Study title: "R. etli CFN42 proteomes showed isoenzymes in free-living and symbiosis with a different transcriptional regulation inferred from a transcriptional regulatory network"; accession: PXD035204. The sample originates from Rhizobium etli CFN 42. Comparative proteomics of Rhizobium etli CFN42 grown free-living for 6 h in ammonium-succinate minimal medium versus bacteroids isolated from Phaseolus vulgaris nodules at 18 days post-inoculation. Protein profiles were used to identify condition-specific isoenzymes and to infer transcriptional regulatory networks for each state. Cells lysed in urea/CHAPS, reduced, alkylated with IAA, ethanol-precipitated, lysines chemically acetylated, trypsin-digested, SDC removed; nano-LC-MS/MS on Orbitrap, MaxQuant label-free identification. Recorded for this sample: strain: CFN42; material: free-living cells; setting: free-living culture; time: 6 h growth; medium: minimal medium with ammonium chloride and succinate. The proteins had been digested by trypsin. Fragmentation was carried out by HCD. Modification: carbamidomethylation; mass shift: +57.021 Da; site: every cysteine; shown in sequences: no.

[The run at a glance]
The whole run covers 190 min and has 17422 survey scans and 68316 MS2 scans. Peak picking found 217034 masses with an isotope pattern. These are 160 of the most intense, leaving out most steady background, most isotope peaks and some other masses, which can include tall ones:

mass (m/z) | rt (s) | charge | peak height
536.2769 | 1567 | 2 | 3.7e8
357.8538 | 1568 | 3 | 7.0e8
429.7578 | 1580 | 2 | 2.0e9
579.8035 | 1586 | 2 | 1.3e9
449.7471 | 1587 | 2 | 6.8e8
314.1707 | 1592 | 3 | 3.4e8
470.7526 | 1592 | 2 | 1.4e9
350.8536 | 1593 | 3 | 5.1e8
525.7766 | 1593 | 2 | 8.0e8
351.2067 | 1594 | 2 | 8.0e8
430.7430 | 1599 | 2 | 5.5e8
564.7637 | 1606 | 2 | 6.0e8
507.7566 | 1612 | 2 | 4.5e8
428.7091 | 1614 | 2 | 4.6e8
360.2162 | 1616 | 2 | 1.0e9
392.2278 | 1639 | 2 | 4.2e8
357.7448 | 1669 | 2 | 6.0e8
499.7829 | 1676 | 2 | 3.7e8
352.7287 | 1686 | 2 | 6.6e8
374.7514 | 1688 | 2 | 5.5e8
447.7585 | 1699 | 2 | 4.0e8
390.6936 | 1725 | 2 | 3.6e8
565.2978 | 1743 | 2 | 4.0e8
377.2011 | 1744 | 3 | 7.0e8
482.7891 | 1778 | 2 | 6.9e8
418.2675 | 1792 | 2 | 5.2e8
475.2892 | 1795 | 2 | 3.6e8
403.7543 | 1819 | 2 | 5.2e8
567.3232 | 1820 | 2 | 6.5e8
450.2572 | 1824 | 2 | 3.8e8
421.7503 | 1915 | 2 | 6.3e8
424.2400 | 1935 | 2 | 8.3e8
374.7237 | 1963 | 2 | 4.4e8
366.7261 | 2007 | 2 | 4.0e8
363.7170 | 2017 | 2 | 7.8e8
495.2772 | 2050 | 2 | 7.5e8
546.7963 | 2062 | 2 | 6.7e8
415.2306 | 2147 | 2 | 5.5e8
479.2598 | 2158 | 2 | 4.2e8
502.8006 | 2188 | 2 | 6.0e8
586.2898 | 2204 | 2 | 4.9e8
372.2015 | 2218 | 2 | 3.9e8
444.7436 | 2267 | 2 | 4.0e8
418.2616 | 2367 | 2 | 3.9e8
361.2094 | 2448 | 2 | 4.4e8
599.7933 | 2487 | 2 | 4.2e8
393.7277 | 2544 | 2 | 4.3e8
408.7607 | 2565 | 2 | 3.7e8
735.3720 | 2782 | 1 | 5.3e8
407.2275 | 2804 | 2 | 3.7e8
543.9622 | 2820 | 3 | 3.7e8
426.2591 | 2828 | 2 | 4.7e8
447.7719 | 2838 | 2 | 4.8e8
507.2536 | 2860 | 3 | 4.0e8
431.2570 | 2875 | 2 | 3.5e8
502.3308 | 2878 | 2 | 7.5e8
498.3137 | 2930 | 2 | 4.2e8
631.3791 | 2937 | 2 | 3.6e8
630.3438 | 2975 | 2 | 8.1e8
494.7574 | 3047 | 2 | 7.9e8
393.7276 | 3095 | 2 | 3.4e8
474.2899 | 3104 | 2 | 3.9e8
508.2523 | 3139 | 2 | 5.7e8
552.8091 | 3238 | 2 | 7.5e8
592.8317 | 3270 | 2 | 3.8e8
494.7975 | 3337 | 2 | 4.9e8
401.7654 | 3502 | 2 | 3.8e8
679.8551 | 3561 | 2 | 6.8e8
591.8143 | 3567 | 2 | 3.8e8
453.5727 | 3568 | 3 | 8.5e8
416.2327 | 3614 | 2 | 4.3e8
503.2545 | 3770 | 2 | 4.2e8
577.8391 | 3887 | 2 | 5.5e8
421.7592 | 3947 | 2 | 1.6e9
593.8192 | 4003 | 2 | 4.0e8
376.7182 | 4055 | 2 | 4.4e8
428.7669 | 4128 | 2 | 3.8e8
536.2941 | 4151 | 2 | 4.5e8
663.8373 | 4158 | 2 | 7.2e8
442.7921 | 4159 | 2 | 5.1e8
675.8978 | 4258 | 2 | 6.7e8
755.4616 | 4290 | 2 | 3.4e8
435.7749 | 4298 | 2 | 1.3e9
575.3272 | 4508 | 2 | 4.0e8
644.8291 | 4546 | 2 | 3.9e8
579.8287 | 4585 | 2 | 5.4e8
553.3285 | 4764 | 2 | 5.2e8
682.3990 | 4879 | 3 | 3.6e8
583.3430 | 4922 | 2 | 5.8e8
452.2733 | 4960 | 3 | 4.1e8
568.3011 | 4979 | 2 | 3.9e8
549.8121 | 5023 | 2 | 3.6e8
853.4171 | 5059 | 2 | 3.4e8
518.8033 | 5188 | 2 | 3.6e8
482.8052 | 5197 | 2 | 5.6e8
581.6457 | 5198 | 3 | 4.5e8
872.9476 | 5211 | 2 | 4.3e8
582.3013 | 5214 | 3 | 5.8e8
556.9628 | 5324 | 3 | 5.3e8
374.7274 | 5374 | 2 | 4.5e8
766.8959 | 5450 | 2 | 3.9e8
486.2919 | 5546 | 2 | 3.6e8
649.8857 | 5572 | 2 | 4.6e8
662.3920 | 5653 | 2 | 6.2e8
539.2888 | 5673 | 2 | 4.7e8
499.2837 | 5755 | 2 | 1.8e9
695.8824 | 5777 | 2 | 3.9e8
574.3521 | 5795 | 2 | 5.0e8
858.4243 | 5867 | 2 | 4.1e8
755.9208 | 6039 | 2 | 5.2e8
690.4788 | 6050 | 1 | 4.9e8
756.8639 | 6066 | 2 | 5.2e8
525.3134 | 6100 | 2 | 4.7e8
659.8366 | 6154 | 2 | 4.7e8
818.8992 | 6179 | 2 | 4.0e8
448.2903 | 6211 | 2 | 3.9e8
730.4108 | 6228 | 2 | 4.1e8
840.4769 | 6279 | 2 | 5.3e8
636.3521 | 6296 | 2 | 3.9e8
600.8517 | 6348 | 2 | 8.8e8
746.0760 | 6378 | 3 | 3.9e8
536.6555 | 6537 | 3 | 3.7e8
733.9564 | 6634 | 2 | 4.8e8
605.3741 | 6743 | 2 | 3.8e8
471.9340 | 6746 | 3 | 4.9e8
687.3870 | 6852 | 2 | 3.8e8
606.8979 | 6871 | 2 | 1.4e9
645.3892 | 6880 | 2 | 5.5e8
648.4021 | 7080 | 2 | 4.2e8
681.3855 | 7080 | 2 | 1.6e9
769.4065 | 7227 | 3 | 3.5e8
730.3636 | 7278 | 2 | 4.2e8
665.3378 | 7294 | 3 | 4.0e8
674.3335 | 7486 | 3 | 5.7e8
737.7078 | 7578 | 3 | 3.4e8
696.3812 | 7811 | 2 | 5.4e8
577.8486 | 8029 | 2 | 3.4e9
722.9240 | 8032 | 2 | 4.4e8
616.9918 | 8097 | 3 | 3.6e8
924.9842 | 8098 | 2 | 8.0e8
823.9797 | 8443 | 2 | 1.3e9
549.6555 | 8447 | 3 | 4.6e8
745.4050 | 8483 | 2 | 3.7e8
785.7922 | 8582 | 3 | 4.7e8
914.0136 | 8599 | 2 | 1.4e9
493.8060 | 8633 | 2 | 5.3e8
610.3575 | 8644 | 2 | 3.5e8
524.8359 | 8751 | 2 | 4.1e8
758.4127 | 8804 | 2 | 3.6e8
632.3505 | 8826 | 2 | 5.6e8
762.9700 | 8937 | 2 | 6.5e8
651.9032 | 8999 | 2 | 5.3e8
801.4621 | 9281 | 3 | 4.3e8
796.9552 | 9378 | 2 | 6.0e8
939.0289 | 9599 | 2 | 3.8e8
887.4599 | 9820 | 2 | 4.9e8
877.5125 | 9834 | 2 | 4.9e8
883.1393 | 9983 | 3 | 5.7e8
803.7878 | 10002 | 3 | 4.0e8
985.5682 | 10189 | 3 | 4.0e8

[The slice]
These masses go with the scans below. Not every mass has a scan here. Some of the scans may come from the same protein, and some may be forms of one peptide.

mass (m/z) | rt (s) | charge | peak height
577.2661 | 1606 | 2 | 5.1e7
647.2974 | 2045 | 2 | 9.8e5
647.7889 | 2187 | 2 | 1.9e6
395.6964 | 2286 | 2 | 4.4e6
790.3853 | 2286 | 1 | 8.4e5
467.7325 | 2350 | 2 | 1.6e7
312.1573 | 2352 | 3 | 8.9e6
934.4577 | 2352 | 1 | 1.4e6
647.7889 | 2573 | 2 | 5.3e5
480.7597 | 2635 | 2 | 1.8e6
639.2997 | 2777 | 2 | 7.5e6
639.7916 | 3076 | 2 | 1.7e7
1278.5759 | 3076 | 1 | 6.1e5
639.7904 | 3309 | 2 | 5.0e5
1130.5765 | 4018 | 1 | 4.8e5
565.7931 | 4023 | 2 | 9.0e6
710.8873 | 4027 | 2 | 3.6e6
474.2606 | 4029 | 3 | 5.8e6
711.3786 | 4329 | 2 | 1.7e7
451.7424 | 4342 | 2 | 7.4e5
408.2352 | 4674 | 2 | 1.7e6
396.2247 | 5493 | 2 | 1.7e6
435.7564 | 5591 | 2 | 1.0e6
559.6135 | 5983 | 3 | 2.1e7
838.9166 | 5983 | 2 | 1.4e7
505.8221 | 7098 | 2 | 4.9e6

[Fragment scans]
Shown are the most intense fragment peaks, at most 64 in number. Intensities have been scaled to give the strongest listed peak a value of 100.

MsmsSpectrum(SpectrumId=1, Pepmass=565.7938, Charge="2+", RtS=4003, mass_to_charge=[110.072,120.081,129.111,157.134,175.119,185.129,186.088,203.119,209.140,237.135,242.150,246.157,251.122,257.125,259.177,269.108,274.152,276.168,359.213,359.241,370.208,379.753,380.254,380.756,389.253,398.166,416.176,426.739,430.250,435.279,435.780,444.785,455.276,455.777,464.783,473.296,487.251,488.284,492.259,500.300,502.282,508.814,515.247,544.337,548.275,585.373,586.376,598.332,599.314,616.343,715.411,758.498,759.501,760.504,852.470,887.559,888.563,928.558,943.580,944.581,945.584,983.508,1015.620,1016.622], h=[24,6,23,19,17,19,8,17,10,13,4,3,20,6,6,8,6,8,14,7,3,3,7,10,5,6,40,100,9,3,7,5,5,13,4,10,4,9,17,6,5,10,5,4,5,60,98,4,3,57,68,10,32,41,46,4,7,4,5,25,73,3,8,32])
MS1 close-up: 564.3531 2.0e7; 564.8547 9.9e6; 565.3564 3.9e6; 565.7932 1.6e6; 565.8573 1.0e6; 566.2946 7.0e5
Possible identities:
#1 FMHVQELAR	0.99
Peak identities:
imm H 110.072
imm F 120.081
y1 175.119
y2 246.157
a2 251.122
y3 359.241
b3-H2O 398.166
b3 416.176
y7++ 426.739
a4 487.251
y4 488.284
y8++ 492.259
b4 515.247
y5-H2O 598.332
y5-NH3 599.314
y5 616.343
y6 715.411
y7 852.470
y8 983.508

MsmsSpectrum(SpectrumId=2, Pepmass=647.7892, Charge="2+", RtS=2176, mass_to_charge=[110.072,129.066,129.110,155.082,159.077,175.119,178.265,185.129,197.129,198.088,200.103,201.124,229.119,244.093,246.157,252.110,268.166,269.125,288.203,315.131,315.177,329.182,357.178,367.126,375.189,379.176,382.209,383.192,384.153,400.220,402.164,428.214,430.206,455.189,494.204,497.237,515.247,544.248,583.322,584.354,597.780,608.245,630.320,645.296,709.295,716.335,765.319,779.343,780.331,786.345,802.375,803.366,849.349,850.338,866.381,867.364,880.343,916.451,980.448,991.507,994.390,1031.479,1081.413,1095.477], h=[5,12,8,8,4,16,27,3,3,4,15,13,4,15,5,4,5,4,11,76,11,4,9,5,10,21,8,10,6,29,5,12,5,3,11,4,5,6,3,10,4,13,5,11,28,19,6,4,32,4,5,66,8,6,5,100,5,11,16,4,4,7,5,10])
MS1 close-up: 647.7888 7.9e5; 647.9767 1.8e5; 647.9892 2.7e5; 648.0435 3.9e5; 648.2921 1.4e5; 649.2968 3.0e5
Possible identities:
#1 AGADISATNN[Deamidated]GM[Oxidation]R	0.99
Peak identities:
b2 129.066
internal SA 159.077
y1 175.119
b3 200.103
internal IS 201.124
internal DI 229.119
internal GAD 244.093
b4 315.131
y3-CH4SO 315.177
internal GADI 357.178
y3 379.176
a5 400.220
internal ATNN[Deamidated] 402.164
b5 428.214
y4-CH4SO 430.206
y4 494.204
b6-H2O 497.237
b6 515.247
y5-CH4SO 544.248
y5 608.245
y6-CH4SO 645.296
y6 709.295
y7-CH4SO 716.335
y7 780.331
y8-CH4SO 803.366
y8-H2O 849.349
y8-NH3 850.338
y8 867.364
y9-CH4SO 916.451
y9 980.448
y10-CH4SO 1031.479
y10 1095.477

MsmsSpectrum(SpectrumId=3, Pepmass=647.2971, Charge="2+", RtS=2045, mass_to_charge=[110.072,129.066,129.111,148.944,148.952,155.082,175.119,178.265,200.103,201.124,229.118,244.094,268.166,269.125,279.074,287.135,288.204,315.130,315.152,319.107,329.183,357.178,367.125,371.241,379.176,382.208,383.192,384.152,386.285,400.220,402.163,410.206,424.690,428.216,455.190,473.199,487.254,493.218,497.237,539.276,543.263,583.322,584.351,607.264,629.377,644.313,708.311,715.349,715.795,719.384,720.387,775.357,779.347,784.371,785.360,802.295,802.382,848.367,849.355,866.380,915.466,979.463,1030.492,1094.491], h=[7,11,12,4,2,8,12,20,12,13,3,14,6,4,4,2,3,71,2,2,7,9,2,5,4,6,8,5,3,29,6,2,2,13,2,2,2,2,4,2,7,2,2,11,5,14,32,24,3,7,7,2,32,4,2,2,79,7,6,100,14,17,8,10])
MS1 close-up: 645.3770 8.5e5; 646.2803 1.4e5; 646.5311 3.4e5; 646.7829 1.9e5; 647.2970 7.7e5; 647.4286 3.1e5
Against scan 2, this peptide measures about 0.98 Da lighter. Recurring here: that scan's b2, b3, b4, b5, y1 and y3. Shifted by that mass: scan 2's y4 to 493.218, y5 to 607.264, y6 to 708.311, y7 to 779.347, y8 to 866.380.
Possible identities:
#1 AGADISATNNGM[Oxidation]R	0.99
Peak identities:
b2 129.066
y1 175.119
b3 200.103
internal IS 201.124
internal DI 229.118
internal GAD 244.094
a4 287.135
b4 315.130
internal NGM[Oxidation] 319.107
internal GADI 357.178
y3 379.176
a5 400.220
b5-H2O 410.206
y8-H2O++ 424.690
b5 428.216
y4 493.218
b6-H2O 497.237
y5-CH4SO 543.263
y5 607.264
y6-CH4SO 644.313
y6 708.311
y7-CH4SO 715.349
y7 779.347
y8-CH4SO 802.382
y8-H2O 848.367
y8-NH3 849.355
y8 866.380
y9-CH4SO 915.466
y9 979.463
y10-CH4SO 1030.492
y10 1094.491

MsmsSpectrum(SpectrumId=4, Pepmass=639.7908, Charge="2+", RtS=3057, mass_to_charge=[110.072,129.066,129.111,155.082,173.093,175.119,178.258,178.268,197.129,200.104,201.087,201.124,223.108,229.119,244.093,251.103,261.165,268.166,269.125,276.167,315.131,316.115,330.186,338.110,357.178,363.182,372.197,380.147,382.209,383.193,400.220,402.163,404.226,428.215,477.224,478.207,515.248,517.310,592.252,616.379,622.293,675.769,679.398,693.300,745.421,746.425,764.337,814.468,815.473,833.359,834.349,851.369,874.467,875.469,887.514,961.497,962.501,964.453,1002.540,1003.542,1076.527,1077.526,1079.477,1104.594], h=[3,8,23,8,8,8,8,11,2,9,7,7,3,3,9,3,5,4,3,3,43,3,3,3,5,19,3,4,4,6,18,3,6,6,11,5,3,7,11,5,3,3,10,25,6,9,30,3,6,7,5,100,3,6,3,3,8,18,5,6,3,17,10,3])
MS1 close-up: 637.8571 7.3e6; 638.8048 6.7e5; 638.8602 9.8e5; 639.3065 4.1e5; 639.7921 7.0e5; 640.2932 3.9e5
Compared with scan 2, this peptide measures about 16.00 Da lighter. The peaks in common include that scan's b2, b3, b4, b5, b6 and y1. Moved by the same mass: that scan's y3 to 363.182, y4 to 478.207, y5 to 592.252, y6 to 693.300, y7 to 764.337.
Possible identities:
#1 AGADISATNN[Deamidated]GMR	0.90
#2 AGADISATN[Deamidated]NGMR	0.10
The peaks do not settle the modification site.
Peak identities for the first candidate:
b2 129.066
internal AT-H2O 155.082
internal AT 173.093
y1 175.119
b3 200.104
internal IS 201.124
internal DI 229.119
internal GAD 244.093
b4 315.131
internal GADI 357.178
y3 363.182
a5 400.220
internal ATNN[Deamidated] 402.163
b5 428.215
y4 478.207
b6 515.248
y5 592.252
y6 693.300
y7 764.337
y8-H2O 833.359
y8-NH3 834.349
y8 851.369
y9 964.453
y10 1079.477

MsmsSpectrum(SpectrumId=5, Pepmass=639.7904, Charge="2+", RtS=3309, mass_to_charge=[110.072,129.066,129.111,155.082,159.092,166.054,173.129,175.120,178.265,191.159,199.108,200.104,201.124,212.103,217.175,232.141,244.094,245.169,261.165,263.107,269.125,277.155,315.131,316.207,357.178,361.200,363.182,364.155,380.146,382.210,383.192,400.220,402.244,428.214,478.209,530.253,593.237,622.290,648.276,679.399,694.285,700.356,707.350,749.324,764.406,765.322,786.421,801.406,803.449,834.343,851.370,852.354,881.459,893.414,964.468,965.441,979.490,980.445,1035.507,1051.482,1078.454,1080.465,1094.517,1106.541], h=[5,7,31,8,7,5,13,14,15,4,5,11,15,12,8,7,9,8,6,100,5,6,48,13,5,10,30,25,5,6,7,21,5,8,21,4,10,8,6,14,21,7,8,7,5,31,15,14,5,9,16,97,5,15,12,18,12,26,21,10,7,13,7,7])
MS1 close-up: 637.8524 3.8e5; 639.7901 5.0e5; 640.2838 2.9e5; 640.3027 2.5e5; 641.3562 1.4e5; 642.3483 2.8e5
Same precursor as scan 4, but 4 min later. Recurring here: that scan's b2, b3, b4, b5, y1, y3, y4 and y8.
Possible identities:
#1 AGADISATNN[Deamidated]GMR	0.98
Peak identities:
b2 129.066
y1 175.120
b3 200.104
b4 315.131
y3 363.182
a5 400.220
b5 428.214
y4 478.209
y8-NH3 834.343
y8 851.370

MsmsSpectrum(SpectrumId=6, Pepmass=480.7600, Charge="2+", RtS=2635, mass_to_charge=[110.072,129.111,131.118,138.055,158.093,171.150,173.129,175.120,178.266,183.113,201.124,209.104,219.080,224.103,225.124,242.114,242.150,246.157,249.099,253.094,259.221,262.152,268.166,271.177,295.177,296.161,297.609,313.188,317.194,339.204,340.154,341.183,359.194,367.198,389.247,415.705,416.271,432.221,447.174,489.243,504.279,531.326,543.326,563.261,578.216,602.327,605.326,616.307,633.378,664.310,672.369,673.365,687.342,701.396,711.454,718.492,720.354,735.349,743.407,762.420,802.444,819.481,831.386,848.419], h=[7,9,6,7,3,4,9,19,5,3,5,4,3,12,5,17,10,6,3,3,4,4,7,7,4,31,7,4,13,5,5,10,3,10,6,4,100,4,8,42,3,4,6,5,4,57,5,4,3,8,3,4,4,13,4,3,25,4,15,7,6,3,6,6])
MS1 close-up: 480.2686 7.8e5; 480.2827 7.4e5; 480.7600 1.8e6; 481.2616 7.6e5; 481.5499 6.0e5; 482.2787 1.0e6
Possible identities:
#1 GTTVIGN[Deamidated]AAR	0.99
Peak identities:
y1-NH3 158.093
y1 175.120
b3-H2O 242.114
y2 246.157
y3 317.194
b4-H2O 341.183
b4 359.194
y4 432.221
y5 489.243
y6 602.327
y7 701.396
y8 802.444

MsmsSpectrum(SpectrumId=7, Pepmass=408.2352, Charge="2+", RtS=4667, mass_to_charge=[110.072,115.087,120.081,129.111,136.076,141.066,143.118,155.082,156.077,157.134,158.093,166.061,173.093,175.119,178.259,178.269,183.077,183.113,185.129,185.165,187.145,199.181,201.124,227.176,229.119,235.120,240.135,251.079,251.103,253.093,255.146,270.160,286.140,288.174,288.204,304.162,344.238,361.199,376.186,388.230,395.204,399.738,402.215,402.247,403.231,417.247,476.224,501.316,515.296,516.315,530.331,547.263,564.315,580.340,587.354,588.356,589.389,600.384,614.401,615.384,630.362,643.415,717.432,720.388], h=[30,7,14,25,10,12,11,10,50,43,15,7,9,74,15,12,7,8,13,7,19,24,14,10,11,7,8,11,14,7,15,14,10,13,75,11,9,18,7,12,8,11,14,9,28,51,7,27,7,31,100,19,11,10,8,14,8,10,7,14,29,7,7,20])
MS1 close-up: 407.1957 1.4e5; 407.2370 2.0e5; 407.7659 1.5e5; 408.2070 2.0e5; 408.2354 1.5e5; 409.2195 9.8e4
Possible identities:
#1 EAVLDLR	0.85
Peak identities:
y1-NH3 158.093
a2 173.093
y1 175.119
b2-H2O 183.077
y2 288.204
y3 403.231
y4 516.315
y5 615.384

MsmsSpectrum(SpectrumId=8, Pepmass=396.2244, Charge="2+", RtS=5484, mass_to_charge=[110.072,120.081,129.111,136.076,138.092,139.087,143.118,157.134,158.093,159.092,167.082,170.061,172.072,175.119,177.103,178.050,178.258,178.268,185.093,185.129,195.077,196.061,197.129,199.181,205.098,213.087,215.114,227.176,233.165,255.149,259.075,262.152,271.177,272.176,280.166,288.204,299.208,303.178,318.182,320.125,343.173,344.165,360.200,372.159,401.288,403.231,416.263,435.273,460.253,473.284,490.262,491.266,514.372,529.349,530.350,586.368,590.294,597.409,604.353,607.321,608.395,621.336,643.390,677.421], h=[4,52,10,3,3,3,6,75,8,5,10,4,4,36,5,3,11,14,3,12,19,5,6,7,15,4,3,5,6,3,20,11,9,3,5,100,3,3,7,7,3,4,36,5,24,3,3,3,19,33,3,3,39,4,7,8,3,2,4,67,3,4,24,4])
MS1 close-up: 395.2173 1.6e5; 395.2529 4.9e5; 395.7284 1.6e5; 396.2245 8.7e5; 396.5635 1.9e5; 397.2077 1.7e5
Possible identities:
#1 AIFGDLR	0.85
Peak identities:
imm F 120.081
a2 157.134
y1-NH3 158.093
y1 175.119
internal FG-CO 177.103
b2 185.129
internal FG 205.098
y2-NH3 271.177
y2 288.204
internal IFG 318.182
internal FGD 320.125
y3 403.231
y4 460.253
y5-NH3 590.294
y5 607.321

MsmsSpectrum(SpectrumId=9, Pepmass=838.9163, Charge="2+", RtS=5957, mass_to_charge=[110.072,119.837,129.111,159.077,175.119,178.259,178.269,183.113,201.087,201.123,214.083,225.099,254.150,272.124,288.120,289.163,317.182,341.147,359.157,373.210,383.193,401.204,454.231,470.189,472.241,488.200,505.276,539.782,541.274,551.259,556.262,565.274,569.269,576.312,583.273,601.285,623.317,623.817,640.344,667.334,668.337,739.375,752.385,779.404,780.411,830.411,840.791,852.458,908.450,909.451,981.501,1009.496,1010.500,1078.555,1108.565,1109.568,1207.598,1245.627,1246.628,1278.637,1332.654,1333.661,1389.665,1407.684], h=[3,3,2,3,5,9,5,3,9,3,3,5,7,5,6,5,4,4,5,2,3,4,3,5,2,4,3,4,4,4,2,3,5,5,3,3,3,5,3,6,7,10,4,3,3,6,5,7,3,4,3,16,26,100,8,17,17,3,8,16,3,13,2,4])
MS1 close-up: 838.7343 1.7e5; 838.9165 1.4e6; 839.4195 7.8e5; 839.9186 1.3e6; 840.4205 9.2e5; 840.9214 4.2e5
Possible identities:
#1 SSGISHVTETIFENR	0.99
Peak identities:
imm H 110.072
y1 175.119
b3-H2O 214.083
y2 289.163
a6 541.274
b6-H2O 551.259
y4 565.274
b6 569.269
y10++ 623.317
a7 640.344
b7 668.337
y6 779.404
y6 13C 780.411
parent-NH3++ 830.411
y7 908.450
y8 1009.496
y9 1108.565
y10 1245.627
y11 1332.654

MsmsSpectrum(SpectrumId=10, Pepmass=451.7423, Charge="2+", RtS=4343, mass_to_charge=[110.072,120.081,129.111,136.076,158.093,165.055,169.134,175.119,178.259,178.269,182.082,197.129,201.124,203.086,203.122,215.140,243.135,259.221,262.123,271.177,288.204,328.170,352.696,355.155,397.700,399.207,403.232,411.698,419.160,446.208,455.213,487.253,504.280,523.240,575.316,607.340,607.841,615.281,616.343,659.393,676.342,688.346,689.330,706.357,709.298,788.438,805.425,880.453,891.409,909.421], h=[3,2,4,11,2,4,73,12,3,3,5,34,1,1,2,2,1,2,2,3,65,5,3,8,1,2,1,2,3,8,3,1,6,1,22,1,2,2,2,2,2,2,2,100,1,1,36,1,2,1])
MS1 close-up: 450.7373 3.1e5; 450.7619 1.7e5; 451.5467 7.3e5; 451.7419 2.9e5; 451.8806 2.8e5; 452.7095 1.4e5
Possible identities:
#1 PVMATDLR	0.99
Peak identities:
y1-NH3 158.093
a2 169.134
y1 175.119
b2 197.129
internal MA 203.086
y2-NH3 271.177
y2 288.204
b3 328.170
b4 399.207
y3 403.232
internal MATD 419.160
y4-NH3 487.253
y4 504.280
y5 575.316
b6 615.281
y6-H2O 688.346
y6-NH3 689.330
y6 706.357
y7 805.425

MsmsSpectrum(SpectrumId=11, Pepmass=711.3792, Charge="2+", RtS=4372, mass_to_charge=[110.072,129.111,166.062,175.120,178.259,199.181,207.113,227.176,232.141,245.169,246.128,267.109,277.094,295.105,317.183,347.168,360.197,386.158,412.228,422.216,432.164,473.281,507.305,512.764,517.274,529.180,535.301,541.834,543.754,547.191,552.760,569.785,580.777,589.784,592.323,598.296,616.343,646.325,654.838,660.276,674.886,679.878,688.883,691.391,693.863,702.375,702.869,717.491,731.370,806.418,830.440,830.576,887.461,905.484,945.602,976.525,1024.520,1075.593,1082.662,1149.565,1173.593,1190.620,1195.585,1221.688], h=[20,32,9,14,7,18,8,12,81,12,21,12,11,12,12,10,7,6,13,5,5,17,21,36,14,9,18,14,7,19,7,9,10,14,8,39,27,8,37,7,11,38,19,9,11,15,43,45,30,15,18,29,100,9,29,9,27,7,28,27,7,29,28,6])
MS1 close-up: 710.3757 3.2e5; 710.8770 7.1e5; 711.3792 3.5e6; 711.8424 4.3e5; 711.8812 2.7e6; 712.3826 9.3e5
Possible identities:
#1 ILGNHGVDVAVN[Deamidated]GR	0.99
Peak identities:
imm H 110.072
y1 175.120
a2 199.181
b2 227.176
y2 232.141
y3 347.168
internal LGNH 422.216
a5 507.305
y10++ 512.764
y5 517.274
b5 535.301
y11++ 569.785
y12-NH3++ 589.784
b6 592.323
y12++ 598.296
y6 616.343
y13-NH3++ 646.325
y13++ 654.838
b7 691.391
parent-H2O++ 702.375
parent-NH3++ 702.869
y7 731.370
b8 806.418
y8 830.440
y9 887.461
b9 905.484
b10 976.525
y10 1024.520
b11 1075.593
b12-NH3 1173.593
b12 1190.620
y12 1195.585

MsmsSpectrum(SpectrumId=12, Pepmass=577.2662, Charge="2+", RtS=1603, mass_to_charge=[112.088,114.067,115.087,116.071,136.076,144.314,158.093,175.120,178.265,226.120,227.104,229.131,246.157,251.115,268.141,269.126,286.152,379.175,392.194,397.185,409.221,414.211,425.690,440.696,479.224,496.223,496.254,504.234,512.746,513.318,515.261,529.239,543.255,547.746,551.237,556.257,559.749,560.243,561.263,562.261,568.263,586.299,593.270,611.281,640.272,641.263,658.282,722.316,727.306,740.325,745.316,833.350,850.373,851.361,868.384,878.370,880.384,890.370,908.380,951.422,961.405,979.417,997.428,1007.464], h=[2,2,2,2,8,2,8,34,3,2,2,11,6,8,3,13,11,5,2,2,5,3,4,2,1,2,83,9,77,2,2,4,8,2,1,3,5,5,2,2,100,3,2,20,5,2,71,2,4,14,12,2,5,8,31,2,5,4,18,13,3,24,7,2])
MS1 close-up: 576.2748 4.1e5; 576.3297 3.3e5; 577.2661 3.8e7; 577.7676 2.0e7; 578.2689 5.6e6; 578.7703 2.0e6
Possible identities:
#1 ERQEDSYAR	0.99
Peak identities:
imm R-NH3 112.088
imm Y 136.076
y1-NH3 158.093
y1 175.120
y2-NH3 229.131
y2 246.157
b2-H2O 268.141
b2-NH3 269.126
b2 286.152
y3-NH3 392.194
b3-NH3 397.185
y3 409.221
b3 414.211
y7-H2O++ 425.690
y4-NH3 479.224
y4 496.254
y8-NH3++ 504.234
y8++ 512.746
a4 515.261
internal RQED 529.239
b4 543.255
parent-H2O++ 568.263
y5-H2O 593.270
y5 611.281
b5-H2O 640.272
b5 658.282
y6-H2O 722.316
b6-H2O 727.306
y6 740.325
b6 745.316
y7-H2O 850.373
y7-NH3 851.361
y7 868.384
a7 880.384
b7-H2O 890.370
b7 908.380
a8 951.422
b8-H2O 961.405
b8 979.417
y8-NH3 1007.464

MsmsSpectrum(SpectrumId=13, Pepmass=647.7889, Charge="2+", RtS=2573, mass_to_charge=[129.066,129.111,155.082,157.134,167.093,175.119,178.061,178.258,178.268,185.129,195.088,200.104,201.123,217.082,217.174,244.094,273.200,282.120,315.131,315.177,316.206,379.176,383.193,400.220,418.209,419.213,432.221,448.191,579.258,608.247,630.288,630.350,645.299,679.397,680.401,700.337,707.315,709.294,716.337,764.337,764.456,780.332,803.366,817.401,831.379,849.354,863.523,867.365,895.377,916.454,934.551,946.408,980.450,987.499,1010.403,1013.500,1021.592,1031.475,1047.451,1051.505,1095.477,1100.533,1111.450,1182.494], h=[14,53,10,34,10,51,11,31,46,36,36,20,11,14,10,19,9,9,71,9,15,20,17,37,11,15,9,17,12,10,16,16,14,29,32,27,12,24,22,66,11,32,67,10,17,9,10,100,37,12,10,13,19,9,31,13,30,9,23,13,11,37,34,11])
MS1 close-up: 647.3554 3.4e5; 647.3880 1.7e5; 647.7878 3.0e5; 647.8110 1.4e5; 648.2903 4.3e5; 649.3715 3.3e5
The same precursor as scan 2, but 7 min later. The peaks in common include that scan's y1, y3, y5, y6, y7, y8, y9 and y10.
Possible identities:
#1 AGADISATNN[Deamidated]GM[Oxidation]R	0.95
Peak identities:
b2 129.066
y1 175.119
b3 200.104
internal GAD 244.094
b4 315.131
y3-CH4SO 315.177
y3 379.176
y5 608.247
y6-CH4SO 645.299
y6 709.294
y7-CH4SO 716.337
y7 780.332
y8-CH4SO 803.366
y8-H2O 849.354
y8 867.365
y9-CH4SO 916.454
y9 980.450
y10-CH4SO 1031.475
y10 1095.477

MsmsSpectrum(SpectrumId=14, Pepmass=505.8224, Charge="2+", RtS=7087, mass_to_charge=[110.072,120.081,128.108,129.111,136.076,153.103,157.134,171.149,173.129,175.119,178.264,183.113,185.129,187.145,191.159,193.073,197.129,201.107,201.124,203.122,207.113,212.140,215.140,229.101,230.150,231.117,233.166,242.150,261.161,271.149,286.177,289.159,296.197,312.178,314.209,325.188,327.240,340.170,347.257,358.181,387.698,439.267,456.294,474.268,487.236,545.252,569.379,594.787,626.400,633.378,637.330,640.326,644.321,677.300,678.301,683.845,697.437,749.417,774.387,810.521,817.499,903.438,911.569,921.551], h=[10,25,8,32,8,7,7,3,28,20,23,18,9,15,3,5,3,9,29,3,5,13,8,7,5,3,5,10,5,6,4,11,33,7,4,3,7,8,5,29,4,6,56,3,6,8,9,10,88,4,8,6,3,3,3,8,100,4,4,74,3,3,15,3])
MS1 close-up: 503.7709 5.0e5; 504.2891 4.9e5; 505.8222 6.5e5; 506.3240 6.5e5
Possible identities:
#1 VTLAGLPIAR	0.99
Peak identities:
internal LA-CO 157.134
a2 173.129
y1 175.119
b2-H2O 183.113
internal LA 185.129
internal TL-CO 187.145
internal TL-H2O 197.129
b2 201.124
internal TL 215.140
internal LAG 242.150
internal TLA 286.177
b3-H2O 296.197
b3 314.209
y4-NH3 439.267
y4 456.294
y5 569.379
y6 626.400
y7 697.437
y8 810.521
y9 911.569

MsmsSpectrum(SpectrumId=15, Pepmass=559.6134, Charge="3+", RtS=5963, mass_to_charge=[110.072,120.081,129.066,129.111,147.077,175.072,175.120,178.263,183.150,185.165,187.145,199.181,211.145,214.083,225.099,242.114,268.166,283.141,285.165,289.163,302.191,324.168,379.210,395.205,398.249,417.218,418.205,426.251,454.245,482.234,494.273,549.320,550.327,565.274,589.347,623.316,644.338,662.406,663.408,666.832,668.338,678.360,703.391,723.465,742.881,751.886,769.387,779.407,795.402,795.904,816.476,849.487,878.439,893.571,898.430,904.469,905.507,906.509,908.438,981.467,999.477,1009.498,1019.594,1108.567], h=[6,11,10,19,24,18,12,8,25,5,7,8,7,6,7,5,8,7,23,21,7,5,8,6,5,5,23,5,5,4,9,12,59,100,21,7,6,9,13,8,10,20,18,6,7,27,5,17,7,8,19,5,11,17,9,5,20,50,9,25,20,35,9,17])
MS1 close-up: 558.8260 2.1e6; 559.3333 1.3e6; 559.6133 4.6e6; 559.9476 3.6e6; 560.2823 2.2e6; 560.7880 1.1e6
Same neutral mass as scan 9, at another charge and at about the same time. Recurring here: scan 9's b7, y1, y2, y4, y6, y8, y9 and y10++.
Possible identities:
#1 SSGISHVTETIFENR	0.99
Peak identities:
imm H 110.072
imm F 120.081
a2 147.077
b2 175.072
y1 175.120
b3-H2O 214.083
internal SH 225.099
y4++ 283.141
y2 289.163
internal SHV 324.168
internal GISH 395.205
y3 418.205
y4 565.274
y10++ 623.316
y11++ 666.832
b7 668.338
y5 678.360
y13-H2O++ 742.881
y13++ 751.886
b8 769.387
y6 779.407
y14++ 795.402
y14++ 13C 795.904
b9 898.430
b10-H2O 981.467
b10 999.477
y8 1009.498
y9 1108.567

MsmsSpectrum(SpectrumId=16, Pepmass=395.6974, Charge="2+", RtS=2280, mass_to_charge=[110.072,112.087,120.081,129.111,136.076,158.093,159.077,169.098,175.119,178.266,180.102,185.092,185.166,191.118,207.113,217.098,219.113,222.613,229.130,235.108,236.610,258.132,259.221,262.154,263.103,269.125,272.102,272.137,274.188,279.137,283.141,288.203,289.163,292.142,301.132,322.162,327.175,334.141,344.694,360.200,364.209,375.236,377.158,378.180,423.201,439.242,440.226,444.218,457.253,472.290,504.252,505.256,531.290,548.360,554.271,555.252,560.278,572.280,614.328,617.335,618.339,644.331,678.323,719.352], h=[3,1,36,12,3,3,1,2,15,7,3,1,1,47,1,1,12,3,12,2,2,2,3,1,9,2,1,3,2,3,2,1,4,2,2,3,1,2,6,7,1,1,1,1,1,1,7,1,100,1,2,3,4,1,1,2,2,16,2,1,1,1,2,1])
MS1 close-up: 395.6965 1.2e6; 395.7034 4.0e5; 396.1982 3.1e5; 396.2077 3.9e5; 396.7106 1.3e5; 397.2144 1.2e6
Possible identities:
#1 AFDPANR	0.99
Peak identities:
imm R-NH3 112.087
imm F 120.081
y1-NH3 158.093
internal PA 169.098
y1 175.119
a2 191.118
b2 219.113
y4++ 229.130
internal FD-CO 235.108
internal FD 263.103
y2-NH3 272.137
internal PAN 283.141
y2 289.163
b3 334.141
y3 360.200
y4-H2O 439.242
y4-NH3 440.226
y4 457.253
y5-H2O 554.271
y5-NH3 555.252
y5 572.280
y6 719.352

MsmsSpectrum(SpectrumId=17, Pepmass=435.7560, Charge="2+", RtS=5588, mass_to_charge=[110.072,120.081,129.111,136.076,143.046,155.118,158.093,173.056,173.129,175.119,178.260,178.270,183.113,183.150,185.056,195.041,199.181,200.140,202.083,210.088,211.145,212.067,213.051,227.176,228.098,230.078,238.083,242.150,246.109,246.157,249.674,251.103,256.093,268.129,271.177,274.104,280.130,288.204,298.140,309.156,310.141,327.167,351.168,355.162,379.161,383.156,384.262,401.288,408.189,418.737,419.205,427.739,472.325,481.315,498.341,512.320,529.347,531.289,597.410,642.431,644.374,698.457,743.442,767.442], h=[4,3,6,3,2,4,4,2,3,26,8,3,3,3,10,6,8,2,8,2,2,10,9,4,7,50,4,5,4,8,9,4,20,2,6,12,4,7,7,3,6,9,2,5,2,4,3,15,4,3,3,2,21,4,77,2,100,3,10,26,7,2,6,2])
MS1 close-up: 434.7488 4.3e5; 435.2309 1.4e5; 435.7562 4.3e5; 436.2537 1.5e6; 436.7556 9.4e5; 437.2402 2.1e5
Possible identities:
#1 DGTVPLLR	0.99
Peak identities:
y1-NH3 158.093
b2 173.056
y1 175.119
a3 246.109
y4++ 249.674
b3-H2O 256.093
y2-NH3 271.177
b3 274.104
y2 288.204
b4-H2O 355.162
y3-NH3 384.262
y3 401.288
y4-NH3 481.315
y4 498.341
y5 597.410
y6 698.457

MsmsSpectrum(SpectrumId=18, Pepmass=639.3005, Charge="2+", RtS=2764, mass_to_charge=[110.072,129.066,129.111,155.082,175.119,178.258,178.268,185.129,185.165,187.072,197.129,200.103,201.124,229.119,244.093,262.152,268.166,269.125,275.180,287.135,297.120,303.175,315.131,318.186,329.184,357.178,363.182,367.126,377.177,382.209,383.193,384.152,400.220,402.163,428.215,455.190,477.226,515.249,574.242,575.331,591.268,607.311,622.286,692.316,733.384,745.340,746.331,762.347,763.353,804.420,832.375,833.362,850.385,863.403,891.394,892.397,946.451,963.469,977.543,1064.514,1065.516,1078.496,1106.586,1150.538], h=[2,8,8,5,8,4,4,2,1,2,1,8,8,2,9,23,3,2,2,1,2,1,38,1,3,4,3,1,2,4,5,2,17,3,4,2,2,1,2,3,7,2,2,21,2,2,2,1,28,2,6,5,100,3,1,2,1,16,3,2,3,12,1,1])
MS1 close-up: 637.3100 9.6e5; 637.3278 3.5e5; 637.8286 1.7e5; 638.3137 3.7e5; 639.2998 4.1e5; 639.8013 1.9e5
Compared with scan 5, this peptide measures about 0.98 Da lighter. Shared peaks include scan 5's b2, b3, b4, b5, y1 and y3. Moved by the same mass: that scan's y4 to 477.226, y8 to 850.385.
Possible identities:
#1 AGADISATNNGMR	0.99
Peak identities:
b2 129.066
y1 175.119
internal AD 187.072
b3 200.103
internal IS 201.124
internal DI 229.119
internal GAD 244.093
a4 287.135
b4-H2O 297.120
b4 315.131
internal GADI 357.178
y3 363.182
a5 400.220
b5 428.215
y4 477.226
b6 515.249
y5-NH3 574.242
y5 591.268
y6 692.316
y7-H2O 745.340
y7-NH3 746.331
y7 763.353
y8-H2O 832.375
y8-NH3 833.362
y8 850.385
y9-NH3 946.451
y9 963.469
y10 1078.496

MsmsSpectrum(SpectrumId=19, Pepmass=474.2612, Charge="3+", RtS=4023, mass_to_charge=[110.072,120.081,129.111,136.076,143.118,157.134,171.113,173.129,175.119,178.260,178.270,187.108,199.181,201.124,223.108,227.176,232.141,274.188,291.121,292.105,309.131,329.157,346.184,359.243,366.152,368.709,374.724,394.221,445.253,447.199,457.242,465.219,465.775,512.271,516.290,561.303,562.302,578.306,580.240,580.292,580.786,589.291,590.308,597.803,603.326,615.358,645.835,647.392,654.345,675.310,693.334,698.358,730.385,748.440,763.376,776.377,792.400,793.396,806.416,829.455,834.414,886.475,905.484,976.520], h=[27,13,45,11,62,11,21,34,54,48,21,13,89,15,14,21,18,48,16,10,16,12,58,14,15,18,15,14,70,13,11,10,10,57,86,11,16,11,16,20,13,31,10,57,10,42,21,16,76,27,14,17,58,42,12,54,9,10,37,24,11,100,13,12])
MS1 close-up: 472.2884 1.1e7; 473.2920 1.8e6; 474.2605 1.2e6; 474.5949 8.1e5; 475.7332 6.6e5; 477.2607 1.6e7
Against scan 11, this peptide measures about 0.98 Da lighter. Recurring here: that scan's b2, b8, b9, b10, y1 and y2. Shifted by that mass: that scan's y3 to 346.184, y5 to 516.290, y6 to 615.358, y7 to 730.385, y8 to 829.455.
Possible identities:
#1 ILGNHGVDVAVNGR	0.99
Peak identities:
imm H 110.072
internal LG-CO 143.118
internal LG 171.113
y1 175.119
a2 199.181
b2 227.176
y2 232.141
internal GNH 309.131
y3-NH3 329.157
y3 346.184
internal GNHG 366.152
y4 445.253
y10++ 512.271
y5 516.290
y12-NH3++ 589.291
y12++ 597.803
y6 615.358
y13-NH3++ 645.835
y13++ 654.345
y7 730.385
b8 806.416
y8 829.455
y9 886.475
b9 905.484
b10 976.520

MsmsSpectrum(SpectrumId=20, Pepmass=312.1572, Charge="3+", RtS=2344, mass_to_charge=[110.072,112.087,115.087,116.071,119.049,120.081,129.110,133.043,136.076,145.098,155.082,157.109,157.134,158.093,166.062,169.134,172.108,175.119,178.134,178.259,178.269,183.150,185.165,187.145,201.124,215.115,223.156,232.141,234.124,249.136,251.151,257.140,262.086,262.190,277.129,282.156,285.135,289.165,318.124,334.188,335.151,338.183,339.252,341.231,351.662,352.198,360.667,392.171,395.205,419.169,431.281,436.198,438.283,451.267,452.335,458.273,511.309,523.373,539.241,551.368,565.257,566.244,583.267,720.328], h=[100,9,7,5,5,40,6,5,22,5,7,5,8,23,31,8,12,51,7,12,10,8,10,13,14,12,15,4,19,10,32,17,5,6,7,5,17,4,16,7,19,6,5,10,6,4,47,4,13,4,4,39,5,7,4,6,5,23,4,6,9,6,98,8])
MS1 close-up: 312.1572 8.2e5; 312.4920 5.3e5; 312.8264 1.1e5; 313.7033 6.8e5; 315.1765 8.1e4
Possible identities:
#1 TIHFTCR	0.99
Peak identities:
imm H 110.072
imm R-NH3 112.087
imm F 120.081
imm C(cam) 133.043
y1-H2O 157.109
y1-NH3 158.093
y1 175.119
a2 187.145
internal IH-CO 223.156
internal IH 251.151
internal HF-CO 257.140
internal TC 262.086
internal HF 285.135
y2-NH3 318.124
b3-H2O 334.188
y2 335.151
y5-H2O++ 351.662
b3 352.198
y5++ 360.667
y3-NH3 419.169
y3 436.198
y4-H2O 565.257
y4-NH3 566.244
y4 583.267
y5 720.328

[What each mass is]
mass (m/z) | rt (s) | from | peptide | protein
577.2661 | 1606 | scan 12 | ERQEDSYAR | murA
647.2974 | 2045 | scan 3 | AGADISATNNGM[Oxidation]R | murA
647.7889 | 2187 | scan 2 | AGADISATNN[Deamidated]GM[Oxidation]R | murA
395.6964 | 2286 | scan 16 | AFDPANR | Hypothetical conserved protein (Q2KB68)
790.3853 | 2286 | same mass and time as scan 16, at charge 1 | AFDPANR | Hypothetical conserved protein (Q2KB68)
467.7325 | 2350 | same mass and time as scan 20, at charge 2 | TIHFTCR | murA
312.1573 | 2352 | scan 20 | TIHFTCR | murA
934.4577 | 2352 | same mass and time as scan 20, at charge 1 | TIHFTCR | murA
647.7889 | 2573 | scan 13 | AGADISATNN[Deamidated]GM[Oxidation]R | murA
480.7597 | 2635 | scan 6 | GTTVIGN[Deamidated]AAR | murA
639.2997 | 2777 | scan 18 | AGADISATNNGMR | murA
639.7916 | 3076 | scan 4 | AGADISATNN[Deamidated]GMR (site uncertain) | murA
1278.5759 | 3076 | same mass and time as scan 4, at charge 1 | AGADISATNN[Deamidated]GMR (site uncertain) | murA
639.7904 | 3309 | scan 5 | AGADISATNN[Deamidated]GMR | murA
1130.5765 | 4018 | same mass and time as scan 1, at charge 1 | FMHVQELAR | murA
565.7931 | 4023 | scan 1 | FMHVQELAR | murA
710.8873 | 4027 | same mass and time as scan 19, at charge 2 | ILGNHGVDVAVNGR | murA
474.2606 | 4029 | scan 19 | ILGNHGVDVAVNGR | murA
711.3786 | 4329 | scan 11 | ILGNHGVDVAVN[Deamidated]GR | murA
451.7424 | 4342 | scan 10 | PVMATDLR | murA
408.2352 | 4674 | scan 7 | EAVLDLR | -
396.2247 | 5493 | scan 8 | AIFGDLR | Hypothetical conserved protein (Q2KB68)
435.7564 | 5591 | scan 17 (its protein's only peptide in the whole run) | DGTVPLLR | UDP-glucose 4-epimerase protein (Q2K5D0) (rests on one peptide)
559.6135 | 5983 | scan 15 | SSGISHVTETIFENR | murA
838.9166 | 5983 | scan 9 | SSGISHVTETIFENR | murA
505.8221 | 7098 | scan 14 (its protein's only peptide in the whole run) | VTLAGLPIAR | Hypothetical conserved protein (Q2K3M3) (rests on one peptide)

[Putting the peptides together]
- Scans 1, 2, 3, 4, 5, 6, 9, 10, 11, 12, 13, 15, 18, 19 and 20: 8 peptides of UDP-N-acetylglucosamine 1-carboxyvinyltransferase (murA, Q2KCP0). These scans cover residues 56-69, 71-86, 190-199, 281-293, 329-352 and 376-383 of its 430 residues.
- Scans 8 and 16: 2 peptides of Hypothetical conserved protein (RHE_CH01111, Q2KB68). These scans cover residues 89-95 and 359-365 of its 661 residues.